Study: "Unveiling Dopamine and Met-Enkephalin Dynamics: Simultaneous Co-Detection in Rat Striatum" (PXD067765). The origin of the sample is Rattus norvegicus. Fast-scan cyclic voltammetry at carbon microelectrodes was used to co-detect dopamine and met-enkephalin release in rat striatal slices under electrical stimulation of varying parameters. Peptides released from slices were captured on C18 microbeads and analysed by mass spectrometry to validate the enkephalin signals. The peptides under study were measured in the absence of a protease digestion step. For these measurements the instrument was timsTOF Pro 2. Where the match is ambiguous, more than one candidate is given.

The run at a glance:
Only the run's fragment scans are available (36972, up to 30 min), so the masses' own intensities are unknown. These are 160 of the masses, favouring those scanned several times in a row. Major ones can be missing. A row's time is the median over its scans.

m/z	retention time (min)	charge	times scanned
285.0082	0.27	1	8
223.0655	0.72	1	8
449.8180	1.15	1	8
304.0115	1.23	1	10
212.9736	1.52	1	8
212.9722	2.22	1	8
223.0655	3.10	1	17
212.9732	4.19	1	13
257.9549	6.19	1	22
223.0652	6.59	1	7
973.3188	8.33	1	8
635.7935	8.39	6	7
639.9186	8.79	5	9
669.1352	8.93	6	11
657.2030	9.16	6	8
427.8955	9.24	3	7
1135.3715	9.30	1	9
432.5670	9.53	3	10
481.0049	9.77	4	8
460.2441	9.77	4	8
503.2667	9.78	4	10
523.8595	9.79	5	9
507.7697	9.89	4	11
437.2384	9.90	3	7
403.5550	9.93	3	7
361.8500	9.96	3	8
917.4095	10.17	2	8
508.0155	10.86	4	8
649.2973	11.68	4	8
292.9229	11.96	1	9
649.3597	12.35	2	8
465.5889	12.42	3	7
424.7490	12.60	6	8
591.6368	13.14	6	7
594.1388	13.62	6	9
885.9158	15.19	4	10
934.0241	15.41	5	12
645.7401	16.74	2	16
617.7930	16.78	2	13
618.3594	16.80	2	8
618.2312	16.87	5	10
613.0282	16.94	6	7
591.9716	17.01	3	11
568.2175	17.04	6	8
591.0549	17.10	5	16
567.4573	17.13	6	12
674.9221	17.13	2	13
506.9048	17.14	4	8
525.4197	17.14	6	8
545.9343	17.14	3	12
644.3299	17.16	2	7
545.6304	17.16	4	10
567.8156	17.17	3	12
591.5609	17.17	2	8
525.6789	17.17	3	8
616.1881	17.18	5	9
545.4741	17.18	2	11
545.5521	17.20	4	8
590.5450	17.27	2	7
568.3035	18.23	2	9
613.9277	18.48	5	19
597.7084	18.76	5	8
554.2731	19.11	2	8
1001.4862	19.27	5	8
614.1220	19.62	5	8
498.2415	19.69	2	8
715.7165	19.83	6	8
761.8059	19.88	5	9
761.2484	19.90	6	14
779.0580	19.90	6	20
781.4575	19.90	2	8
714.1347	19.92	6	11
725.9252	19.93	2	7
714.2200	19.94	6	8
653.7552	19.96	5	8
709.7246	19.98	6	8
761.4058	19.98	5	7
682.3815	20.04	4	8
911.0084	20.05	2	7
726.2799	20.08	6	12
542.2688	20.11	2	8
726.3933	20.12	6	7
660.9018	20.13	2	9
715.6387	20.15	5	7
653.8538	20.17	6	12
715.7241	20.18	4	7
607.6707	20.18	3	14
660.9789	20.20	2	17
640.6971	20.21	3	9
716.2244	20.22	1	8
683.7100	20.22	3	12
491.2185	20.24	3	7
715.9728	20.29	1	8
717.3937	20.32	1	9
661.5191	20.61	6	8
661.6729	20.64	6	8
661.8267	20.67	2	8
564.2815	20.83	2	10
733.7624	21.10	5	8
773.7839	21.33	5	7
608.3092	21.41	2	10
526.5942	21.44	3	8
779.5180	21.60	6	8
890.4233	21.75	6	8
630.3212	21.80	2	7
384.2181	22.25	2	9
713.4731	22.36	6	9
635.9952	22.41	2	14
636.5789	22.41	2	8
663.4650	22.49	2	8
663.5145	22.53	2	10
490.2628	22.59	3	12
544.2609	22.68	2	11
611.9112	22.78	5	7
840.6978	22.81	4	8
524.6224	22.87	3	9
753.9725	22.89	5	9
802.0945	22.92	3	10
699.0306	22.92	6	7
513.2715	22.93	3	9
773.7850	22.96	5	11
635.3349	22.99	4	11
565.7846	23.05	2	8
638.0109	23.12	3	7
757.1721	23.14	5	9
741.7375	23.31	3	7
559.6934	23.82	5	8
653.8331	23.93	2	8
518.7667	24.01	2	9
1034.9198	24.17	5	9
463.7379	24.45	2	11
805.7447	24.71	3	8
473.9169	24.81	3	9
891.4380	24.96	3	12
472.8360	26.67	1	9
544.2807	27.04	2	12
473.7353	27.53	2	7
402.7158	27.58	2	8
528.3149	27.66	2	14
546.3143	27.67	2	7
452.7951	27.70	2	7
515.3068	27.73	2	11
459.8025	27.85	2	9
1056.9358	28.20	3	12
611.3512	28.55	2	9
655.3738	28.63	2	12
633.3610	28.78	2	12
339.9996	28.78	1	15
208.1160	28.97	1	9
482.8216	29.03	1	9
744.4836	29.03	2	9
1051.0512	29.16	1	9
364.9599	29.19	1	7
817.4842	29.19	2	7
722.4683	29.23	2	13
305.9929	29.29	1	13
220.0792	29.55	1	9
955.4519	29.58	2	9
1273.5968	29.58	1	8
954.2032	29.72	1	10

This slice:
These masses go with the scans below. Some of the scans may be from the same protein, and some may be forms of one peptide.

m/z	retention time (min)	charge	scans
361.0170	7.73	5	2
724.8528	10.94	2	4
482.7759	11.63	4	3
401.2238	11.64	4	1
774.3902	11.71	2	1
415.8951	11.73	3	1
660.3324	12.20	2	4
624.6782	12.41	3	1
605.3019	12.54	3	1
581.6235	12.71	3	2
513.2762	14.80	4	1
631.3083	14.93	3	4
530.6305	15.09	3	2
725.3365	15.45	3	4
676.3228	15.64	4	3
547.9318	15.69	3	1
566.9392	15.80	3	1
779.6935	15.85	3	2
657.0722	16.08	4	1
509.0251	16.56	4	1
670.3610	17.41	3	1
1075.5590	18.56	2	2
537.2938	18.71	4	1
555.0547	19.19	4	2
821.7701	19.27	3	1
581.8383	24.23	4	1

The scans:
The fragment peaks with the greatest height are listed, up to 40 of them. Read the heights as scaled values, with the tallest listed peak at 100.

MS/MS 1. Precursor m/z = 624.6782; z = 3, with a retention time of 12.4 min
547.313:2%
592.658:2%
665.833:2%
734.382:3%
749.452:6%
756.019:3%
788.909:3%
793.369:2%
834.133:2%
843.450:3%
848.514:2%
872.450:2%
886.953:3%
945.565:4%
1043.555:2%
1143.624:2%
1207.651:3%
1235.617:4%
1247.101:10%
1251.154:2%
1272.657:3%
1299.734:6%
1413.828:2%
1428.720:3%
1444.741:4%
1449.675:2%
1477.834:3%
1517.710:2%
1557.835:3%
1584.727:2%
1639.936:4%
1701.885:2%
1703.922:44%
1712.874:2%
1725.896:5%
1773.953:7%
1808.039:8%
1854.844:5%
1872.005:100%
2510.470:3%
Candidate: PAPEKKM(+15.99)EPVVFEKVK, fairly confident, 90%
Fragment matches: 749.452 (y6+), 848.514 (y7+), 945.565 (y8+), 1477.834 (y12+), 1703.922 (y14+), 1725.896 (b15+), 1413.828 (y12-CH4SO+), 1639.936 (y14-CH4SO+), 843.450 (y14-H2O++), 1872.005 (parent+)

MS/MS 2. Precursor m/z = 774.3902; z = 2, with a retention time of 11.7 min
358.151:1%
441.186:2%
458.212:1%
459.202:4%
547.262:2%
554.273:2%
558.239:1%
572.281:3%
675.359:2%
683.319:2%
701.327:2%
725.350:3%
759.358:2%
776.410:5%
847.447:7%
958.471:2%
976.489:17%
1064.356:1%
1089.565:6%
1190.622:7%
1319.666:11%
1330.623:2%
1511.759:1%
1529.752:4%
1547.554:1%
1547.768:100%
Candidate: VEETIEATKAEEAK, confident, 99%
Fragment matches: 547.262 (y5+), 675.359 (y6+), 776.410 (y7+), 847.447 (y8+), 976.489 (y9+), 1089.565 (y10+), 1190.622 (y11+), 1319.666 (y12+), 358.151 (b3+), 459.202 (b4+), 572.281 (b5+), 701.327 (b6+), 1330.623 (b12+), 458.212 (y4-H2O+), 759.358 (y7-NH3+), 958.471 (y9-H2O+), 441.186 (b4-H2O+), 554.273 (b5-H2O+), 683.319 (b6-H2O+), 1547.768 (parent+)

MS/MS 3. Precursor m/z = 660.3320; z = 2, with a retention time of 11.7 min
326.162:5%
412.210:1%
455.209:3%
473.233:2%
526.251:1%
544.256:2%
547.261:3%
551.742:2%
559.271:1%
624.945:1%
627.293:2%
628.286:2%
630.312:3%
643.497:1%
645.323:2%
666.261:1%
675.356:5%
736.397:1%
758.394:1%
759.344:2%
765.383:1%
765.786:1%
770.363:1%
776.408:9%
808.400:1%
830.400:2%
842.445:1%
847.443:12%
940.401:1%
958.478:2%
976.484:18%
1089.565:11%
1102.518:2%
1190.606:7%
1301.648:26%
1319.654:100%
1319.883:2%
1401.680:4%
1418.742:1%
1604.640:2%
Relative to scan 2, the neutral mass is about 228.12 Da lighter. The peaks in common include that scan's y5+, y6+, y7+, y8+, y9+, y10+ and y11+. Shifted by that mass: that scan's b12+ to 1102.518 (b10+ here).
Candidate: ETIEATKAEEAK, confident, 99%
Fragment matches: 547.261 (y5+), 675.356 (y6+), 776.408 (y7+), 847.443 (y8+), 976.484 (y9+), 1089.565 (y10+), 1190.606 (y11+), 544.256 (b5+), 1102.518 (b10+), 758.394 (y7-H2O+), 830.400 (y8-NH3+), 958.478 (y9-H2O+), 326.162 (b3-H2O+), 455.209 (b4-H2O+), 526.251 (b5-H2O+), 627.293 (b6-H2O+), 1319.654 (parent+)

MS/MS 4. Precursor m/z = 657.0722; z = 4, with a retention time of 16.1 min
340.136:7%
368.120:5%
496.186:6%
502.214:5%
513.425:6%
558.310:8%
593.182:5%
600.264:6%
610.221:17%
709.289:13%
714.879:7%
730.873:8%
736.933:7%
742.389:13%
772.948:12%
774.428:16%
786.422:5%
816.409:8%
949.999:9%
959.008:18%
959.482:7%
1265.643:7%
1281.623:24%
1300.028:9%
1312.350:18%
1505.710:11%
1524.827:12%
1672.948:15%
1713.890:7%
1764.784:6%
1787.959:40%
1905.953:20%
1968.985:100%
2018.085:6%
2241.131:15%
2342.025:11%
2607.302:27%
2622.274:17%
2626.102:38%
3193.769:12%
Candidate: M(+15.99)GYQNVEDEAETKKVLGLQDTIK, fairly confident, 90%
Fragment matches: 774.428 (y7+), 736.933 (y13++), 1672.948 (y15+), 558.310 (y15+++), 1787.959 (y16+), 959.008 (y17++), 368.120 (b3+), 496.186 (b4+), 610.221 (b5+), 709.289 (b6+), 949.999 (y17-H2O++), 2241.131 (y20-NH3+), 593.182 (b5-NH3+), 340.136 (a3+)

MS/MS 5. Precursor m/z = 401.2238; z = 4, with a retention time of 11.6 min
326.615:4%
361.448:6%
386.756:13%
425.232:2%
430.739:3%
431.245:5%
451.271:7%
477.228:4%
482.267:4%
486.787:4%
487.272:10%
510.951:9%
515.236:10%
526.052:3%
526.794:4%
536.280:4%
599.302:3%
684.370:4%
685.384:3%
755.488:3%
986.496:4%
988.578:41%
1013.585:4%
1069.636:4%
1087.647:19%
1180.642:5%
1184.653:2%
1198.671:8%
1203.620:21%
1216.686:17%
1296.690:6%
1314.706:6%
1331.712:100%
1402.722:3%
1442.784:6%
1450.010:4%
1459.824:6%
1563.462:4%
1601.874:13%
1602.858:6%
Candidate: AAKDEVSESRRLLK, confident, 99%
Fragment matches: 386.756 (y6++), 988.578 (y8+), 1087.647 (y9+), 1216.686 (y10+), 1331.712 (y11+), 487.272 (y12+++), 510.951 (y13+++), 515.236 (b5+), 1069.636 (y9-H2O+), 1198.671 (y10-H2O+), 1442.784 (y12-NH3+), 1601.874 (parent+), 1602.858 (parent+ M+1)

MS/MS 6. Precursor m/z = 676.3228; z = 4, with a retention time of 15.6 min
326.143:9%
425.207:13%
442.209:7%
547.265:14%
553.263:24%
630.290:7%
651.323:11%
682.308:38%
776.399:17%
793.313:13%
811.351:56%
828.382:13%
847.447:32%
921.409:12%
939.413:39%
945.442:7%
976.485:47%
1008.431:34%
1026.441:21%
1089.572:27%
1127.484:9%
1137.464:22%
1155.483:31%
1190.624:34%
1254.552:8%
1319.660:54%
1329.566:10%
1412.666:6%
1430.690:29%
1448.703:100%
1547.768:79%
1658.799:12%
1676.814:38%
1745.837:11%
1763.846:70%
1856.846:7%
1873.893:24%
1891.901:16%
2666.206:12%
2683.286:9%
Relative to scan 2, this peptide measures about 1154.50 Da heavier. The peaks in common include that scan's y5+, y8+, y9+, y10+, y11+ and y12+.
Candidate: TSHVQEEQSEVEETIEATKAEEAK, confident, 99%
Fragment matches: 547.265 (y5+), 847.447 (y8+), 976.485 (y9+), 1089.572 (y10+), 1190.624 (y11+), 1319.660 (y12+), 1448.703 (y13+), 1547.768 (y14+), 1676.814 (y15+), 1763.846 (y16+), 1891.901 (y17+), 326.143 (b3+), 425.207 (b4+), 553.263 (b5+), 682.308 (b6+), 811.351 (b7+), 939.413 (b8+), 1026.441 (b9+), 1155.483 (b10+), 1254.552 (b11+), 651.323 (y12-H2O++), 1430.690 (y13-H2O+), 1658.799 (y15-H2O+), 1745.837 (y16-H2O+), 1873.893 (y17-H2O+), 921.409 (b8-H2O+), 1008.431 (b9-H2O+), 1137.464 (b10-H2O+), 1127.484 (a10+)

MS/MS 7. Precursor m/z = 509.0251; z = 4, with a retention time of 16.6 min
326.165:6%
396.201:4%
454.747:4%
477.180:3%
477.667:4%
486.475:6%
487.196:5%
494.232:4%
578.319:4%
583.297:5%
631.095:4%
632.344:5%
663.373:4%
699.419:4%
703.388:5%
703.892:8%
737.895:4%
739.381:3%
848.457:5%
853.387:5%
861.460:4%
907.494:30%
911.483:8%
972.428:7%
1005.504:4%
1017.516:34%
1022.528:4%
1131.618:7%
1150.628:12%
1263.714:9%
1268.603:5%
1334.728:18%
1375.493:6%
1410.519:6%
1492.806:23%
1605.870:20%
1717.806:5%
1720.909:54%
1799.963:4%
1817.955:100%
Candidate: SKPDLSAALKDIRAQYEK, confident, 99%
Fragment matches: 907.494 (y7+), 1022.528 (y8+), 1150.628 (y9+), 1263.714 (y10+), 632.344 (y10++), 1334.728 (y11+), 703.388 (y12++), 1492.806 (y13+), 1605.870 (y14+), 1720.909 (y15+), 1817.955 (y16+), 1005.504 (y8-NH3+), 737.895 (y13-H2O++), 1799.963 (y16-H2O+), 326.165 (internal PDL)

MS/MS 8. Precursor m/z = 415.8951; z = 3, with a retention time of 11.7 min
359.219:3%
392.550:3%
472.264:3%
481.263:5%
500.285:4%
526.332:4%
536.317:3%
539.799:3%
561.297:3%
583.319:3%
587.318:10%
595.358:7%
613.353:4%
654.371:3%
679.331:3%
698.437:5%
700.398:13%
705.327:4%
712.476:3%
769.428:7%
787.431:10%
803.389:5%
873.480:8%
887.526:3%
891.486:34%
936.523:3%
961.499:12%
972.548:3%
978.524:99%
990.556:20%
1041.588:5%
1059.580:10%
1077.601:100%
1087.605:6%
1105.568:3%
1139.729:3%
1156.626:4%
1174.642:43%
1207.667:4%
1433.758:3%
Candidate: APVSSSLSVRRS, fairly confident, 90%
Fragment matches: 359.219 (y6++), 891.486 (y8+), 978.524 (y9+), 1077.601 (y10+), 1174.642 (y11+), 500.285 (y4-NH3+), 587.318 (y5-NH3+), 700.398 (y6-NH3+), 787.431 (y7-NH3+), 873.480 (y8-H2O+), 961.499 (y9-NH3+), 1059.580 (y10-H2O+), 1156.626 (y11-H2O+)

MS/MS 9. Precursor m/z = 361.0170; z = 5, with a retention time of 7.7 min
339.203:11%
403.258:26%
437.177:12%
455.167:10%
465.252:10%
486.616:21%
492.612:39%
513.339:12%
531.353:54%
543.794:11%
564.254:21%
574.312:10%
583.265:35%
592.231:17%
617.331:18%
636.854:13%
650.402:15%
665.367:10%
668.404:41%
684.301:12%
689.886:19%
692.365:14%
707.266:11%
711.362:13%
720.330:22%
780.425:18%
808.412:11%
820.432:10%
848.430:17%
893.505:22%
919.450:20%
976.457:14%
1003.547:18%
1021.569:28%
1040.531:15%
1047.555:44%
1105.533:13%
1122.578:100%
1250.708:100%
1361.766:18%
Candidate: VLLPKKTESHHKAKGK, confident, 99%
Fragment matches: 403.258 (y4+), 531.353 (y5+), 668.404 (y6+), 1122.578 (y10+), 689.886 (y12++), 492.612 (y13+++), 1003.547 (y9-H2O+), 1105.533 (y10-NH3+), 617.331 (y11-NH3++), 1361.766 (y12-NH3+)

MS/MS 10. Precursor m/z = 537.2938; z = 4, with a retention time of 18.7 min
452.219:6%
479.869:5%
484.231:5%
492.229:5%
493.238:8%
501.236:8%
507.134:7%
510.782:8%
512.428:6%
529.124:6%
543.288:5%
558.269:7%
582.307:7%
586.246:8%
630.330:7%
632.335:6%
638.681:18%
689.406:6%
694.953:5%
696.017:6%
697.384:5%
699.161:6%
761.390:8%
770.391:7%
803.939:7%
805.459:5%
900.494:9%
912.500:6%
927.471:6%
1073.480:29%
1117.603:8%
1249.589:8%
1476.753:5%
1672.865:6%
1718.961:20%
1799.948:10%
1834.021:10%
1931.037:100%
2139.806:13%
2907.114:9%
Against scan 7, this peptide measures about 113.07 Da heavier. Shifted by that mass: scan 7's y14+ to 1718.961 (y15+ here), y15+ to 1834.021 (y16+ here), y16+ to 1931.037 (y17+ here).
Candidate: SKPDLSAALKDIRAQYEKL, fairly confident, 90%
Fragment matches: 510.782 (y8++), 632.335 (y10++), 1718.961 (y15+), 1834.021 (y16+), 1931.037 (y17+), 770.391 (b8+), 1117.603 (y9-H2O+), 689.406 (b13-H2O++), 484.231 (internal PDLSA)

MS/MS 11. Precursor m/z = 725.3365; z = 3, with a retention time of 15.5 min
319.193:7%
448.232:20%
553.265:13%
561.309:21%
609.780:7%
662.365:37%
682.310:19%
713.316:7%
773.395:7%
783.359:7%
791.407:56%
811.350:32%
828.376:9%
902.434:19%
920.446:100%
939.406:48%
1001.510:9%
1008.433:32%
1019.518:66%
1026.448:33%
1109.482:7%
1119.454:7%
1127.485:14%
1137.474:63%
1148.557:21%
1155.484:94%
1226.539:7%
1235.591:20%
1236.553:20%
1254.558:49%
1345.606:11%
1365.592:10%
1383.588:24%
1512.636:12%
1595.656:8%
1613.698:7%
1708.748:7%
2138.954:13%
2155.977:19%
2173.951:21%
Compared with scan 6, this peptide measures about 528.27 Da lighter. Shared peaks include scan 6's b5+, b6+, b7+, b8+, b9+, b10+ and b11+. Moved by the same mass: that scan's y11+ to 662.365 (y6+ here), y13+ to 920.446 (y8+ here), y15+ to 1148.557 (y10+ here), y16+ to 1235.591 (y11+ here).
Candidate: TSHVQEEQSEVEETIEATK, confident, 99%
Fragment matches: 319.193 (y3+), 448.232 (y4+), 662.365 (y6+), 791.407 (y7+), 920.446 (y8+), 1019.518 (y9+), 1148.557 (y10+), 1235.591 (y11+), 553.265 (b5+), 682.310 (b6+), 811.350 (b7+), 939.406 (b8+), 1026.448 (b9+), 1155.484 (b10+), 1254.558 (b11+), 1383.588 (b12+), 1512.636 (b13+), 1613.698 (b14+), 773.395 (y7-H2O+), 902.434 (y8-H2O+), 1001.510 (y9-H2O+), 609.780 (y11-NH3++), 1008.433 (b9-H2O+), 1137.474 (b10-H2O+), 1236.553 (b11-H2O+), 1365.592 (b12-H2O+), 1595.656 (b14-H2O+), 1708.748 (b15-H2O+), 783.359 (a7+), 1127.485 (a10+), 1226.539 (a11+)

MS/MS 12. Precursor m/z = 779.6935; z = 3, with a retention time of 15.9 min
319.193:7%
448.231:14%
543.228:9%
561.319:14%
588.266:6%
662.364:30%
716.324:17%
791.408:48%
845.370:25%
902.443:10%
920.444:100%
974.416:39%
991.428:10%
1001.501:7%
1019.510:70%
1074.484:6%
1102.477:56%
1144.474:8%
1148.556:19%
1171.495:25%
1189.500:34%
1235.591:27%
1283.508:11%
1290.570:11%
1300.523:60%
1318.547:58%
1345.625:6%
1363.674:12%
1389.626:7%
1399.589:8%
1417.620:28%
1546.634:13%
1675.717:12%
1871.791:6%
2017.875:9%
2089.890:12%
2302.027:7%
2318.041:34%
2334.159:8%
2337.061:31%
Relative to scan 11, the neutral mass is about 163.07 Da heavier. Recurring here: that scan's y3+, y4+, y6+, y7+, y8+, y9+, y10+ and y11+. Shifted by that mass: that scan's b5+ to 716.324 (b6+ here), b6+ to 845.370 (b7+ here), b7+ to 974.416 (b8+ here), b8+ to 1102.477 (b9+ here), b9+ to 1189.500 (b10+ here).
Candidate: YTSHVQEEQSEVEETIEATK, confident, 99%
Fragment matches: 319.193 (y3+), 448.231 (y4+), 561.319 (y5+), 662.364 (y6+), 791.408 (y7+), 920.444 (y8+), 1019.510 (y9+), 1148.556 (y10+), 1235.591 (y11+), 1363.674 (y12+), 588.266 (b5+), 716.324 (b6+), 845.370 (b7+), 974.416 (b8+), 1102.477 (b9+), 1189.500 (b10+), 1318.547 (b11+), 1417.620 (b12+), 1546.634 (b13+), 1675.717 (b14+), 2089.890 (b18+), 902.443 (y8-H2O+), 1001.501 (y9-H2O+), 1345.625 (y12-H2O+), 543.228 (b9-NH3++), 1171.495 (b10-H2O+), 1300.523 (b11-H2O+), 1399.589 (b12-H2O+), 1871.791 (b16-H2O+), 1074.484 (a9+), 1389.626 (a12+), 2337.061 (parent+)

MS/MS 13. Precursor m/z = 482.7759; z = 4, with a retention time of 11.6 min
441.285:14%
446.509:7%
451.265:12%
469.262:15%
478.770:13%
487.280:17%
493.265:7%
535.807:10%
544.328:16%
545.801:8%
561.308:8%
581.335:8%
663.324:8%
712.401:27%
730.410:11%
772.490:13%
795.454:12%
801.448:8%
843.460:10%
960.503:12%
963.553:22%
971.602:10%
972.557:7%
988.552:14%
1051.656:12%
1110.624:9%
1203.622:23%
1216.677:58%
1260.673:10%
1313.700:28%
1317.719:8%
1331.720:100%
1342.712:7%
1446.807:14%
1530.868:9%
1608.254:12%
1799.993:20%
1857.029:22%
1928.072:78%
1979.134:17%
Against scan 5, this peptide measures about 326.21 Da heavier. The peaks in common include scan 5's y10+, y11+ and y12+++.
Candidate: AVRAAKDEVSESRRLLK, confident, 99%
Fragment matches: 772.490 (y6+), 451.265 (y7++), 988.552 (y8+), 544.328 (y9++), 1216.677 (y10+), 1331.720 (y11+), 730.410 (y12++), 487.280 (y12+++), 1530.868 (y13+), 801.448 (y14++), 1857.029 (y16+), 712.401 (b7+), 971.602 (y8-NH3+), 535.807 (y9-NH3++), 1313.700 (y11-H2O+), 1928.072 (parent+)

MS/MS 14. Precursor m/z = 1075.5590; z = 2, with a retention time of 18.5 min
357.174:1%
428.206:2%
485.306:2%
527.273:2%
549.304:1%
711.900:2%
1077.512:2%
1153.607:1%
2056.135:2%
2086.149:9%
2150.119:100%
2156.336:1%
Candidate: (+42.01)-ASGVAVSDGVIKVFNDM(+15.99)KVR, tentative, 60%
Fragment matches: 549.304 (y4+), 357.174 (b4+), 428.206 (b5+), 527.273 (b6+), 2150.119 (parent+)

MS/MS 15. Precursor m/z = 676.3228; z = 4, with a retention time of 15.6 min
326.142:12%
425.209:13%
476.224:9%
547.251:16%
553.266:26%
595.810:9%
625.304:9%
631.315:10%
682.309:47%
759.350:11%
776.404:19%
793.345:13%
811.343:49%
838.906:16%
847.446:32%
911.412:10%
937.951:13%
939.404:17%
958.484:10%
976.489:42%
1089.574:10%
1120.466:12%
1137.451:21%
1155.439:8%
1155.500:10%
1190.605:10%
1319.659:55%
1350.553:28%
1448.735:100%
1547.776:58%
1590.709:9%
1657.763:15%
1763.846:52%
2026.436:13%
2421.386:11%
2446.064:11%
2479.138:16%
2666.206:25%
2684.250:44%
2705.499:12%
The same precursor as scan 6 and at about the same time. The peaks in common include scan 6's b10+, y8+, y9+, y10+, y11+, y12+, y14+ and y16+.
Candidate: TSHVQEEQSEVEETIEATKAEEAK, confident, 99%
Fragment matches: 476.224 (y4+), 547.251 (y5+), 776.404 (y7+), 847.446 (y8+), 976.489 (y9+), 1089.574 (y10+), 1190.605 (y11+), 595.810 (y11++), 1319.659 (y12+), 1448.735 (y13+), 1547.776 (y14+), 838.906 (y15++), 1763.846 (y16+), 631.315 (y17+++), 326.142 (b3+), 425.209 (b4+), 553.266 (b5+), 682.309 (b6+), 811.343 (b7+), 939.404 (b8+), 1155.500 (b10+), 958.484 (y9-H2O+), 937.951 (y17-NH3++), 793.345 (b7-H2O+), 1137.451 (b10-H2O+), 911.412 (a8+)

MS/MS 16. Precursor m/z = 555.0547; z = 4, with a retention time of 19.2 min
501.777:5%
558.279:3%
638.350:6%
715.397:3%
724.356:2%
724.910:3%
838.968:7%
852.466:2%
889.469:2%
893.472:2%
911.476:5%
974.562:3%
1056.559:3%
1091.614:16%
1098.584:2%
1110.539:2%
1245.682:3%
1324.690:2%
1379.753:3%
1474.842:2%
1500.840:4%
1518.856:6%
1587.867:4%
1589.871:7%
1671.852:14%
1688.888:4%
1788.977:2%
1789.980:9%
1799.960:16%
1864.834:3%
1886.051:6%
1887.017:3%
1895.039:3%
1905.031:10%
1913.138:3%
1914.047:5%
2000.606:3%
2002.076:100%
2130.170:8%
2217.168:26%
Compared with scan 10, this peptide measures about 71.04 Da heavier. Shifted by that mass: scan 10's y15+ to 1789.980 (y16+ here), y16+ to 1905.031 (y17+ here), y17+ to 2002.076 (y18+ here).
Candidate: SKPDLSAALKDIRAQYEKLA, fairly confident, 90%
Fragment matches: 1091.614 (y9+), 1518.856 (y13+), 1589.871 (y14+), 838.968 (y15++), 1789.980 (y16+), 1905.031 (y17+), 2002.076 (y18+), 2130.170 (y19+), 1887.017 (b17+), 715.397 (y12-H2O++), 1500.840 (y13-H2O+), 724.910 (b14-H2O++)

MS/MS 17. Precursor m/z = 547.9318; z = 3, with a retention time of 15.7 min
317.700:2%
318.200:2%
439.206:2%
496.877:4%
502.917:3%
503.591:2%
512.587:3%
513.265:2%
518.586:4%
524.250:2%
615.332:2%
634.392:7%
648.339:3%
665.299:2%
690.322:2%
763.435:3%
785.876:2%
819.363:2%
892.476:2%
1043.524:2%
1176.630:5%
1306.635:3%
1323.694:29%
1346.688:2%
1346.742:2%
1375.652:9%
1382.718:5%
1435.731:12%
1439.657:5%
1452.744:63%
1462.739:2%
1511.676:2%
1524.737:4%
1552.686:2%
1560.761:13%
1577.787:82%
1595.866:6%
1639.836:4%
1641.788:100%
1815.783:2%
Candidate: (+42.01)-M(+15.99)EFRQEEFRKLA, confident, 99%
Fragment matches: 634.392 (y5+), 317.700 (y5++), 763.435 (y6+), 892.476 (y7+), 1176.630 (y9+), 1323.694 (y10+), 1452.744 (y11+), 1439.657 (b10+), 1375.652 (b10-CH4SO+), 1641.788 (parent+)

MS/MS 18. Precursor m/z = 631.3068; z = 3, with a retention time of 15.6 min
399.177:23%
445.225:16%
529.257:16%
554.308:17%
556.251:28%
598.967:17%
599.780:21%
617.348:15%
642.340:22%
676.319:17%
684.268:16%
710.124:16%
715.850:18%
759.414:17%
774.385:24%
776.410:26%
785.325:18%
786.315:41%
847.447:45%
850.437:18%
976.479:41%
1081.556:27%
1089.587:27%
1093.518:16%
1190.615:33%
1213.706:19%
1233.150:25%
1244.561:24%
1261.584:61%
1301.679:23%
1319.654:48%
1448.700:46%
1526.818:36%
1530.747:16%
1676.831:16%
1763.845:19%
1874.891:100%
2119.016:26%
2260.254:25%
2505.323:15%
Compared with scan 2, this peptide measures about 344.13 Da heavier. Shared peaks include scan 2's y7+, y8+, y9+, y10+, y11+ and y12+.
Candidate: QSEVEETIEATKAEEAK, confident, 99%
Fragment matches: 776.410 (y7+), 847.447 (y8+), 976.479 (y9+), 1089.587 (y10+), 1190.615 (y11+), 1319.654 (y12+), 1448.700 (y13+), 774.385 (y14++), 1676.831 (y15+), 1763.845 (y16+), 529.257 (y5-H2O+), 715.850 (y13-H2O++), 1530.747 (y14-NH3+), 684.268 (b6-H2O+), 785.325 (b7-H2O+), 786.315 (b7-NH3+)

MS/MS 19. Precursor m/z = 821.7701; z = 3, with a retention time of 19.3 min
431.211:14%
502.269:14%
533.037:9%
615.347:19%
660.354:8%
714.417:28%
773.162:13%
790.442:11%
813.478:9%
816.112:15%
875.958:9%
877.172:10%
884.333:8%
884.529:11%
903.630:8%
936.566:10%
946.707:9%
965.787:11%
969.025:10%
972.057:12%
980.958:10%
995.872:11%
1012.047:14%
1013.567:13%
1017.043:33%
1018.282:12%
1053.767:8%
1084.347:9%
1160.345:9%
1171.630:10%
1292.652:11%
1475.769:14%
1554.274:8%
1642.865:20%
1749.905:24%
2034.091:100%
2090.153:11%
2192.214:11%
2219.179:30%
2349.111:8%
Candidate: PFSVPGPKPWQAGTEAVVLQAQR, fairly confident, 90%
Fragment matches: 502.269 (y4+), 615.347 (y5+), 714.417 (y6+), 813.478 (y7+), 884.529 (y8+), 1013.567 (y9+), 1171.630 (y11+), 1017.043 (y19++), 2219.179 (y21+), 1292.652 (b12+), 1749.905 (b17+), 2090.153 (b20+), 816.112 (parent-NH3+++)

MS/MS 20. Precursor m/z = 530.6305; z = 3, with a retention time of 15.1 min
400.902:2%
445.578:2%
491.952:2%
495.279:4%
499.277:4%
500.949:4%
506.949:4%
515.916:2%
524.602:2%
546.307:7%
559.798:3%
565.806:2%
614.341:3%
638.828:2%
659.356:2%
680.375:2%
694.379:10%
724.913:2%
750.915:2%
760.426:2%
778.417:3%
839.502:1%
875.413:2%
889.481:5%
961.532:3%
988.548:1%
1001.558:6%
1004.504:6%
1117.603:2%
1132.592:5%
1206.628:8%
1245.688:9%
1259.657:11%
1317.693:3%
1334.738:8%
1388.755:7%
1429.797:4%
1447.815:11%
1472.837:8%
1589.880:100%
Candidate: AALKDIRAQYEKLA, confident, 99%
Fragment matches: 546.307 (y9++), 1206.628 (y10+), 1334.738 (y11+), 445.578 (y11+++), 1447.815 (y12+), 506.949 (y13+++), 499.277 (b5+), 839.502 (b8+), 565.806 (b10++), 1259.657 (b11+), 694.379 (b12++), 750.915 (b13++), 1317.693 (y11-NH3+), 659.356 (y11-NH3++), 1429.797 (y12-H2O+), 1589.880 (parent+)

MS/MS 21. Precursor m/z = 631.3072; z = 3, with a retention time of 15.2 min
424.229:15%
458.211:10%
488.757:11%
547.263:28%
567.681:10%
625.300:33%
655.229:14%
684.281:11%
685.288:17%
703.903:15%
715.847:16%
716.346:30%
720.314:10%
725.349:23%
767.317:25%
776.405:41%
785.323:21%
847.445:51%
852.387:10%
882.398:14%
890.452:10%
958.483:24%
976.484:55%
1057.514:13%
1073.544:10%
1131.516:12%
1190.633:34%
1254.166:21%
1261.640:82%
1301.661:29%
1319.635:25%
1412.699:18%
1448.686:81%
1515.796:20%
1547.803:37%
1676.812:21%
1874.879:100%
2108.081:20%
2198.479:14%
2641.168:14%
The same precursor as scan 18 and at about the same time. Shared peaks include scan 18's y7+, y8+, y9+, y11+, y12+, y13+ and y15+.
Candidate: QSEVEETIEATKAEEAK, confident, 99%
Fragment matches: 547.263 (y5+), 776.405 (y7+), 847.445 (y8+), 424.229 (y8++), 976.484 (y9+), 488.757 (y9++), 1190.633 (y11+), 1319.635 (y12+), 1448.686 (y13+), 1547.803 (y14+), 1676.812 (y15+), 882.398 (y16++), 458.211 (y4-H2O+), 958.483 (y9-H2O+), 1301.661 (y12-H2O+), 715.847 (y13-H2O++), 716.346 (y13-NH3++), 684.281 (b6-H2O+), 685.288 (b6-NH3+), 785.323 (b7-H2O+), 625.300 (parent-H2O+++)

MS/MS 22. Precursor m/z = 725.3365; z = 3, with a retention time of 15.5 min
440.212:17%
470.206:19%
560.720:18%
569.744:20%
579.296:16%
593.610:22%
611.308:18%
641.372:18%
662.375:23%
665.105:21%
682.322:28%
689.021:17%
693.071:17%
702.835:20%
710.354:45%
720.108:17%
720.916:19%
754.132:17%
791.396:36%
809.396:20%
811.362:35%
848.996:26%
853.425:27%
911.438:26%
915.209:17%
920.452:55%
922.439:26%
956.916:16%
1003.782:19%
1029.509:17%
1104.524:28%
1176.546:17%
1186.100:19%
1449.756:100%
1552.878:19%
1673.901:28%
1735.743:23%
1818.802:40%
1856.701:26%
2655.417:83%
The same precursor as scan 11 and at about the same time. Shared peaks include that scan's b6+, b7+, y6+, y7+ and y8+.
Candidate: TSHVQEEQSEVEETIEATK, fairly confident, 90%
Fragment matches: 662.375 (y6+), 791.396 (y7+), 920.452 (y8+), 682.322 (b6+), 811.362 (b7+), 470.206 (b8++), 569.744 (b10-NH3++)

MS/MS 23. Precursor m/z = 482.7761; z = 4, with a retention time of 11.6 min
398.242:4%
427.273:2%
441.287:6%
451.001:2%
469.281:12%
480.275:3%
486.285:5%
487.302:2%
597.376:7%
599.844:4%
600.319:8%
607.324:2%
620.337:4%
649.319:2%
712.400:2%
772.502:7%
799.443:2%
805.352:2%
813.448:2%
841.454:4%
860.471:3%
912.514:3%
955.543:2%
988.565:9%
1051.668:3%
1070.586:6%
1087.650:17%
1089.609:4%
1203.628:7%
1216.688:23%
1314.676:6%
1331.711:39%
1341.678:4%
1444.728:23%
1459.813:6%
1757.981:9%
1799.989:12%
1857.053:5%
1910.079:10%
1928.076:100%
Same precursor as scan 13 and at about the same time. The peaks in common include scan 13's b7+, y6+, y8+, y10+, y11+ and y16+.
Candidate: AVRAAKDEVSESRRLLK, confident, 99%
Fragment matches: 772.502 (y6+), 988.565 (y8+), 1087.650 (y9+), 1216.688 (y10+), 1331.711 (y11+), 1459.813 (y12+), 1757.981 (y15+), 1857.053 (y16+), 398.242 (b4+), 469.281 (b5+), 597.376 (b6+), 712.400 (b7+), 841.454 (b8+), 486.285 (y8-NH3++), 599.844 (y10-H2O++), 600.319 (y10-NH3++), 1314.676 (y11-NH3+), 441.287 (a5+), 813.448 (a8+), 1928.076 (parent+), 427.273 (internal RAAK)

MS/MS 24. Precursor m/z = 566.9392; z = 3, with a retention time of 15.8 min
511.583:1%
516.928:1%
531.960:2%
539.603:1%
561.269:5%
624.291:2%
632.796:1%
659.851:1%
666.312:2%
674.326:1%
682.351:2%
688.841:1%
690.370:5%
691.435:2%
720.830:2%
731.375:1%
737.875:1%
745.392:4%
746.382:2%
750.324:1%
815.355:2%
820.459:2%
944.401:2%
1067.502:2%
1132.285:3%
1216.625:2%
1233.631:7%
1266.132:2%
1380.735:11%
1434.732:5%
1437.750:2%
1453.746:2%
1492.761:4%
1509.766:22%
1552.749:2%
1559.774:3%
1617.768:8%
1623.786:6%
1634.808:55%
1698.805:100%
Compared with scan 17, the neutral mass is about 57.02 Da heavier. Moved by the same mass: scan 17's y6+ to 820.459 (y7+ here), y9+ to 1233.631 (y10+ here), y10+ to 1380.735 (y11+ here), y11+ to 1509.766 (y12+ here).
Candidate: (+42.01)-M(+15.99)EFRQEEFRKLAG, confident, 99%
Fragment matches: 691.435 (y6+), 820.459 (y7+), 1233.631 (y10+), 1380.735 (y11+), 1509.766 (y12+), 750.324 (b5+), 1552.749 (b11+), 1623.786 (b12+), 1216.625 (y10-NH3+), 682.351 (y11-NH3++), 1492.761 (y12-NH3+), 746.382 (y12-H2O++), 815.355 (b6-CH4SO+), 944.401 (b7-CH4SO+), 1559.774 (b12-CH4SO+), 561.269 (parent-NH3+++), 1698.805 (parent+)

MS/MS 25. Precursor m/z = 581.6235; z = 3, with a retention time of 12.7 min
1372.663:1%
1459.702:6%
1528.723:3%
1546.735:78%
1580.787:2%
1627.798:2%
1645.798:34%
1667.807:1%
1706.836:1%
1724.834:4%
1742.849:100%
Candidate: PVSSSLSVRRSYSSSSG, fairly confident, 90%
Fragment matches: 1372.663 (y13+), 1459.702 (y14+), 1546.735 (y15+), 1645.798 (y16+), 1580.787 (b15+), 1667.807 (b16+), 1528.723 (y15-H2O+), 1627.798 (y16-H2O+), 1742.849 (parent+)

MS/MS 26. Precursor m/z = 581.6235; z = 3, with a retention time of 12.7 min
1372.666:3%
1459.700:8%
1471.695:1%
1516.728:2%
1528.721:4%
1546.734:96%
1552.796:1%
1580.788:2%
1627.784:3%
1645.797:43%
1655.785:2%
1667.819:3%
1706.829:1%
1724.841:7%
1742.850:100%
Same precursor as scan 25 and at about the same time. Recurring here: that scan's b15+, b16+, y13+, y14+, y15+ and y16+.
Candidate: PVSSSLSVRRSYSSSSG, fairly confident, 90%
Fragment matches: 1372.666 (y13+), 1459.700 (y14+), 1546.734 (y15+), 1645.797 (y16+), 1580.788 (b15+), 1667.819 (b16+), 1528.721 (y15-H2O+), 1627.784 (y16-H2O+), 1552.796 (a15+), 1742.850 (parent+)

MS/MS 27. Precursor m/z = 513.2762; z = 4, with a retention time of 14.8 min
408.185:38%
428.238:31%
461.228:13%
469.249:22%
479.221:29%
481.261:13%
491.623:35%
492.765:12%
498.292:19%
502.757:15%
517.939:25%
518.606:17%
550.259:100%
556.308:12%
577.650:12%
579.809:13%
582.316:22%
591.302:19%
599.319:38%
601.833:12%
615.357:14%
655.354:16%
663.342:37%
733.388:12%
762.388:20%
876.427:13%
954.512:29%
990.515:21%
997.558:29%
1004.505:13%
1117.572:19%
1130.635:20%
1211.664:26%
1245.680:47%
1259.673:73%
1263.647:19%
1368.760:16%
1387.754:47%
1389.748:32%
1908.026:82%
Candidate: AALKDIRAQYEKLAAKNM(+15.99), confident, 99%
Fragment matches: 408.185 (y3+), 479.221 (y4+), 550.259 (y5+), 663.342 (y6+), 517.939 (y13+++), 1908.026 (y16+), 954.512 (y16++), 1130.635 (b10+), 1259.673 (b11+), 1387.754 (b12+), 481.261 (b5-H2O+)

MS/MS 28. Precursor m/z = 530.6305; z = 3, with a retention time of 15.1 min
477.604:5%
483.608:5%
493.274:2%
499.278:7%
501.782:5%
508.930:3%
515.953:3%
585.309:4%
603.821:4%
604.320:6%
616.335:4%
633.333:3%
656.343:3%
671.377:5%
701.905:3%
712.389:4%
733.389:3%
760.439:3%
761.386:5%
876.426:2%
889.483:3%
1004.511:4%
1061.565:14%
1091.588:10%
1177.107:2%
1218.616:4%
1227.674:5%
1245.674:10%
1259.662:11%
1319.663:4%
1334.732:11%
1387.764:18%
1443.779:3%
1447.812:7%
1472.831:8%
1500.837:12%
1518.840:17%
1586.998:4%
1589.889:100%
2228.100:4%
The same precursor as scan 20 and at about the same time. Recurring here: that scan's b5+, b11+, y11+ and y12+.
Candidate: AALKDIRAQYEKLA, confident, 99%
Fragment matches: 603.821 (y10++), 1334.732 (y11+), 1447.812 (y12+), 1518.840 (y13+), 499.278 (b5+), 1259.662 (b11+), 1387.764 (b12+), 1500.837 (b13+), 733.389 (y6-H2O+), 1472.831 (a13+), 1589.889 (parent+), 604.320 (y10++ M+1)

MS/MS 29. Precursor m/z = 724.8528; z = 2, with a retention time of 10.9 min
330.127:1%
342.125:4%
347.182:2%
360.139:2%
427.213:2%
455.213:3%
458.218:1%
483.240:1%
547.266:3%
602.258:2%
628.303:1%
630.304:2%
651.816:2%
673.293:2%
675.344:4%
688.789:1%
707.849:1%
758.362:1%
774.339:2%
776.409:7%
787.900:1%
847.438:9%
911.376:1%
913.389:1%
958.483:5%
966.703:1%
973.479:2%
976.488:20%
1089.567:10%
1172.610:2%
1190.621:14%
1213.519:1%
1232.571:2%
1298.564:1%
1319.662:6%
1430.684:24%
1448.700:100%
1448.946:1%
Against scan 2, this peptide measures about 99.07 Da lighter. Recurring here: that scan's y5+, y6+, y7+, y8+, y9+, y10+, y11+ and y12+. Shifted by that mass: scan 2's b6+ to 602.258 (b5+ here).
Candidate: EETIEATKAEEAK, confident, 99%
Fragment matches: 347.182 (y3+), 547.266 (y5+), 675.344 (y6+), 776.409 (y7+), 847.438 (y8+), 976.488 (y9+), 1089.567 (y10+), 1190.621 (y11+), 1319.662 (y12+), 360.139 (b3+), 602.258 (b5+), 673.293 (b6+), 774.339 (b7+), 973.479 (b9+), 651.816 (b12++), 458.218 (y4-H2O+), 958.483 (y9-H2O+), 1172.610 (y11-H2O+), 342.125 (b3-H2O+), 455.213 (b4-H2O+), 1213.519 (b11-H2O+), 1448.700 (parent+), 330.127 (internal AEE)

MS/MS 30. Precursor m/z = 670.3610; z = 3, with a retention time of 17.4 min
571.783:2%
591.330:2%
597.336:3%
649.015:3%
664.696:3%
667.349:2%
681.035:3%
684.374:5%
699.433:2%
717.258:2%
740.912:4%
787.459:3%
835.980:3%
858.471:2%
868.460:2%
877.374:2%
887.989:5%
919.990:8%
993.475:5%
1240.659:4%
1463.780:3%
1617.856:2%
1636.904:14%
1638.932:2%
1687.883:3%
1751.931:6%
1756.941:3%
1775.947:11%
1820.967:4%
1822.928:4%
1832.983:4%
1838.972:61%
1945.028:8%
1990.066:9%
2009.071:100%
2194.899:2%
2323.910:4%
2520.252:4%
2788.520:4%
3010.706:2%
Candidate: AVSDGVIKVFNDM(+15.99)KVRKS, fairly confident, 90%
Fragment matches: 684.374 (y11++), 740.912 (y12++), 1636.904 (y14+), 1751.931 (y15+), 1838.972 (y16+), 919.990 (y16++), 1775.947 (b16+), 1463.780 (y12-NH3+), 1820.967 (y16-H2O+), 887.989 (y16-CH4SO++), 664.696 (parent-NH3+++), 2009.071 (parent+)

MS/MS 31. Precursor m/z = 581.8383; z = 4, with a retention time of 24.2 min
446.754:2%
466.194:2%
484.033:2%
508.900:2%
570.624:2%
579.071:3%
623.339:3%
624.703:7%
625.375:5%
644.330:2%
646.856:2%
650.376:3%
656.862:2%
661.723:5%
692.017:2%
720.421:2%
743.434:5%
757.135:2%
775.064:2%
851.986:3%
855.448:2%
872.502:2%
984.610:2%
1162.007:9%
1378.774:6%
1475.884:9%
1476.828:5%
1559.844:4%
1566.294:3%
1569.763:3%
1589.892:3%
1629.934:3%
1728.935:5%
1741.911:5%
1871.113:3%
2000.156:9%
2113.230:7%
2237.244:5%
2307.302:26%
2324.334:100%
Candidate: PNIQAVLLPKKTESHHKAKGK, fairly confident, 90%
Fragment matches: 446.754 (y8++), 1378.774 (y12+), 624.703 (y17+++), 2000.156 (y18+), 2113.230 (y19+), 623.339 (b6+), 2324.334 (parent+)

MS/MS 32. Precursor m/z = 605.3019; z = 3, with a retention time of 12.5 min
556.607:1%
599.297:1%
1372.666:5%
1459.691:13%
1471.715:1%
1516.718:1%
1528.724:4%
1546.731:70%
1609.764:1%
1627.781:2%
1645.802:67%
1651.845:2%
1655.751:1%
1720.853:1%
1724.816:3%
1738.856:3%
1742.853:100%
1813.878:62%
Compared with scan 25, the neutral mass is about 71.04 Da heavier. The peaks in common include scan 25's y13+, y14+, y15+ and y16+. Shifted by that mass: that scan's b16+ to 1738.856 (b17+ here).
Candidate: APVSSSLSVRRSYSSSSG, fairly confident, 90%
Fragment matches: 1372.666 (y13+), 1459.691 (y14+), 1546.731 (y15+), 1645.802 (y16+), 1742.853 (y17+), 1738.856 (b17+), 1528.724 (y15-H2O+), 1627.781 (y16-H2O+), 1720.853 (b17-H2O+), 599.297 (parent-H2O+++), 1813.878 (parent+)

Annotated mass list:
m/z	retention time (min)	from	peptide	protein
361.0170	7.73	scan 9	VLLPKKTESHHKAKGK	Histone H2A type 1-C (P0C169) (or a close relative)
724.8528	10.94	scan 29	EETIEATKAEEAK	Nefl
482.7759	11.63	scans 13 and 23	AVRAAKDEVSESRRLLK	Nefl
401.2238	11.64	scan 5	AAKDEVSESRRLLK	Nefl
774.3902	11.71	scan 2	VEETIEATKAEEAK	Nefl
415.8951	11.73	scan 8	APVSSSLSVRRS	Nefl
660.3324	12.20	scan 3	ETIEATKAEEAK	Nefl
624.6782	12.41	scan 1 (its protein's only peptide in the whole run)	PAPEKKM(+15.99)EPVVFEKVK	Smap2 (rests on one peptide)
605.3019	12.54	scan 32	APVSSSLSVRRSYSSSSG	Nefl
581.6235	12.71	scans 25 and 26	PVSSSLSVRRSYSSSSG	Nefl
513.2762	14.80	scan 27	AALKDIRAQYEKLAAKNM(+15.99)	Nefl
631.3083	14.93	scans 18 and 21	QSEVEETIEATKAEEAK	Nefl
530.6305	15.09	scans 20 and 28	AALKDIRAQYEKLA	Nefl
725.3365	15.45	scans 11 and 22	TSHVQEEQSEVEETIEATK	Nefl
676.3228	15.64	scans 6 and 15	TSHVQEEQSEVEETIEATKAEEAK	Nefl
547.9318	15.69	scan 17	(+42.01)-M(+15.99)EFRQEEFRKLA	Slc17a7
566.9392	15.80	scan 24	(+42.01)-M(+15.99)EFRQEEFRKLAG	Slc17a7
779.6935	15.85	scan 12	YTSHVQEEQSEVEETIEATK	Nefl
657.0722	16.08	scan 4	M(+15.99)GYQNVEDEAETKKVLGLQDTIK	Palm
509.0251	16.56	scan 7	SKPDLSAALKDIRAQYEK	Nefl
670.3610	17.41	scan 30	AVSDGVIKVFNDM(+15.99)KVRKS	Cfl1
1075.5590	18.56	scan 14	(+42.01)-ASGVAVSDGVIKVFNDM(+15.99)KVR (uncertain)	Cfl1, if the peptide is right
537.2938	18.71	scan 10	SKPDLSAALKDIRAQYEKL	Nefl
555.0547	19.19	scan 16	SKPDLSAALKDIRAQYEKLA	Nefl
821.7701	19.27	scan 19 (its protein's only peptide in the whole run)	PFSVPGPKPWQAGTEAVVLQAQR	Ankrd63 (rests on one peptide)
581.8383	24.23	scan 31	PNIQAVLLPKKTESHHKAKGK	Histone H2A type 1-C (P0C169) (or a close relative)

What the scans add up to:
- Scans 2, 3, 5, 6, 7, 8, 10, 11, 12, 13, 15, 16, 18, 20, 21, 22, 23, 25, 26, 27, 28, 29 and 32: 17 peptides of Neurofilament light polypeptide (Nefl, P19527). These scans cover residues 45-62, 251-274, 298-314 and 444-468 of its 542 residues.
- Scans 9 and 31: 2 peptides of Histone H2A type 1-C (P0C169). These scans cover residues 110-130 of its 130 residues. Each could also come from a close relative.
- Scans 17 and 24: 2 peptides of Vesicular glutamate transporter 1 (Slc17a7, Q62634). These scans cover residues 1-13 of its 560 residues.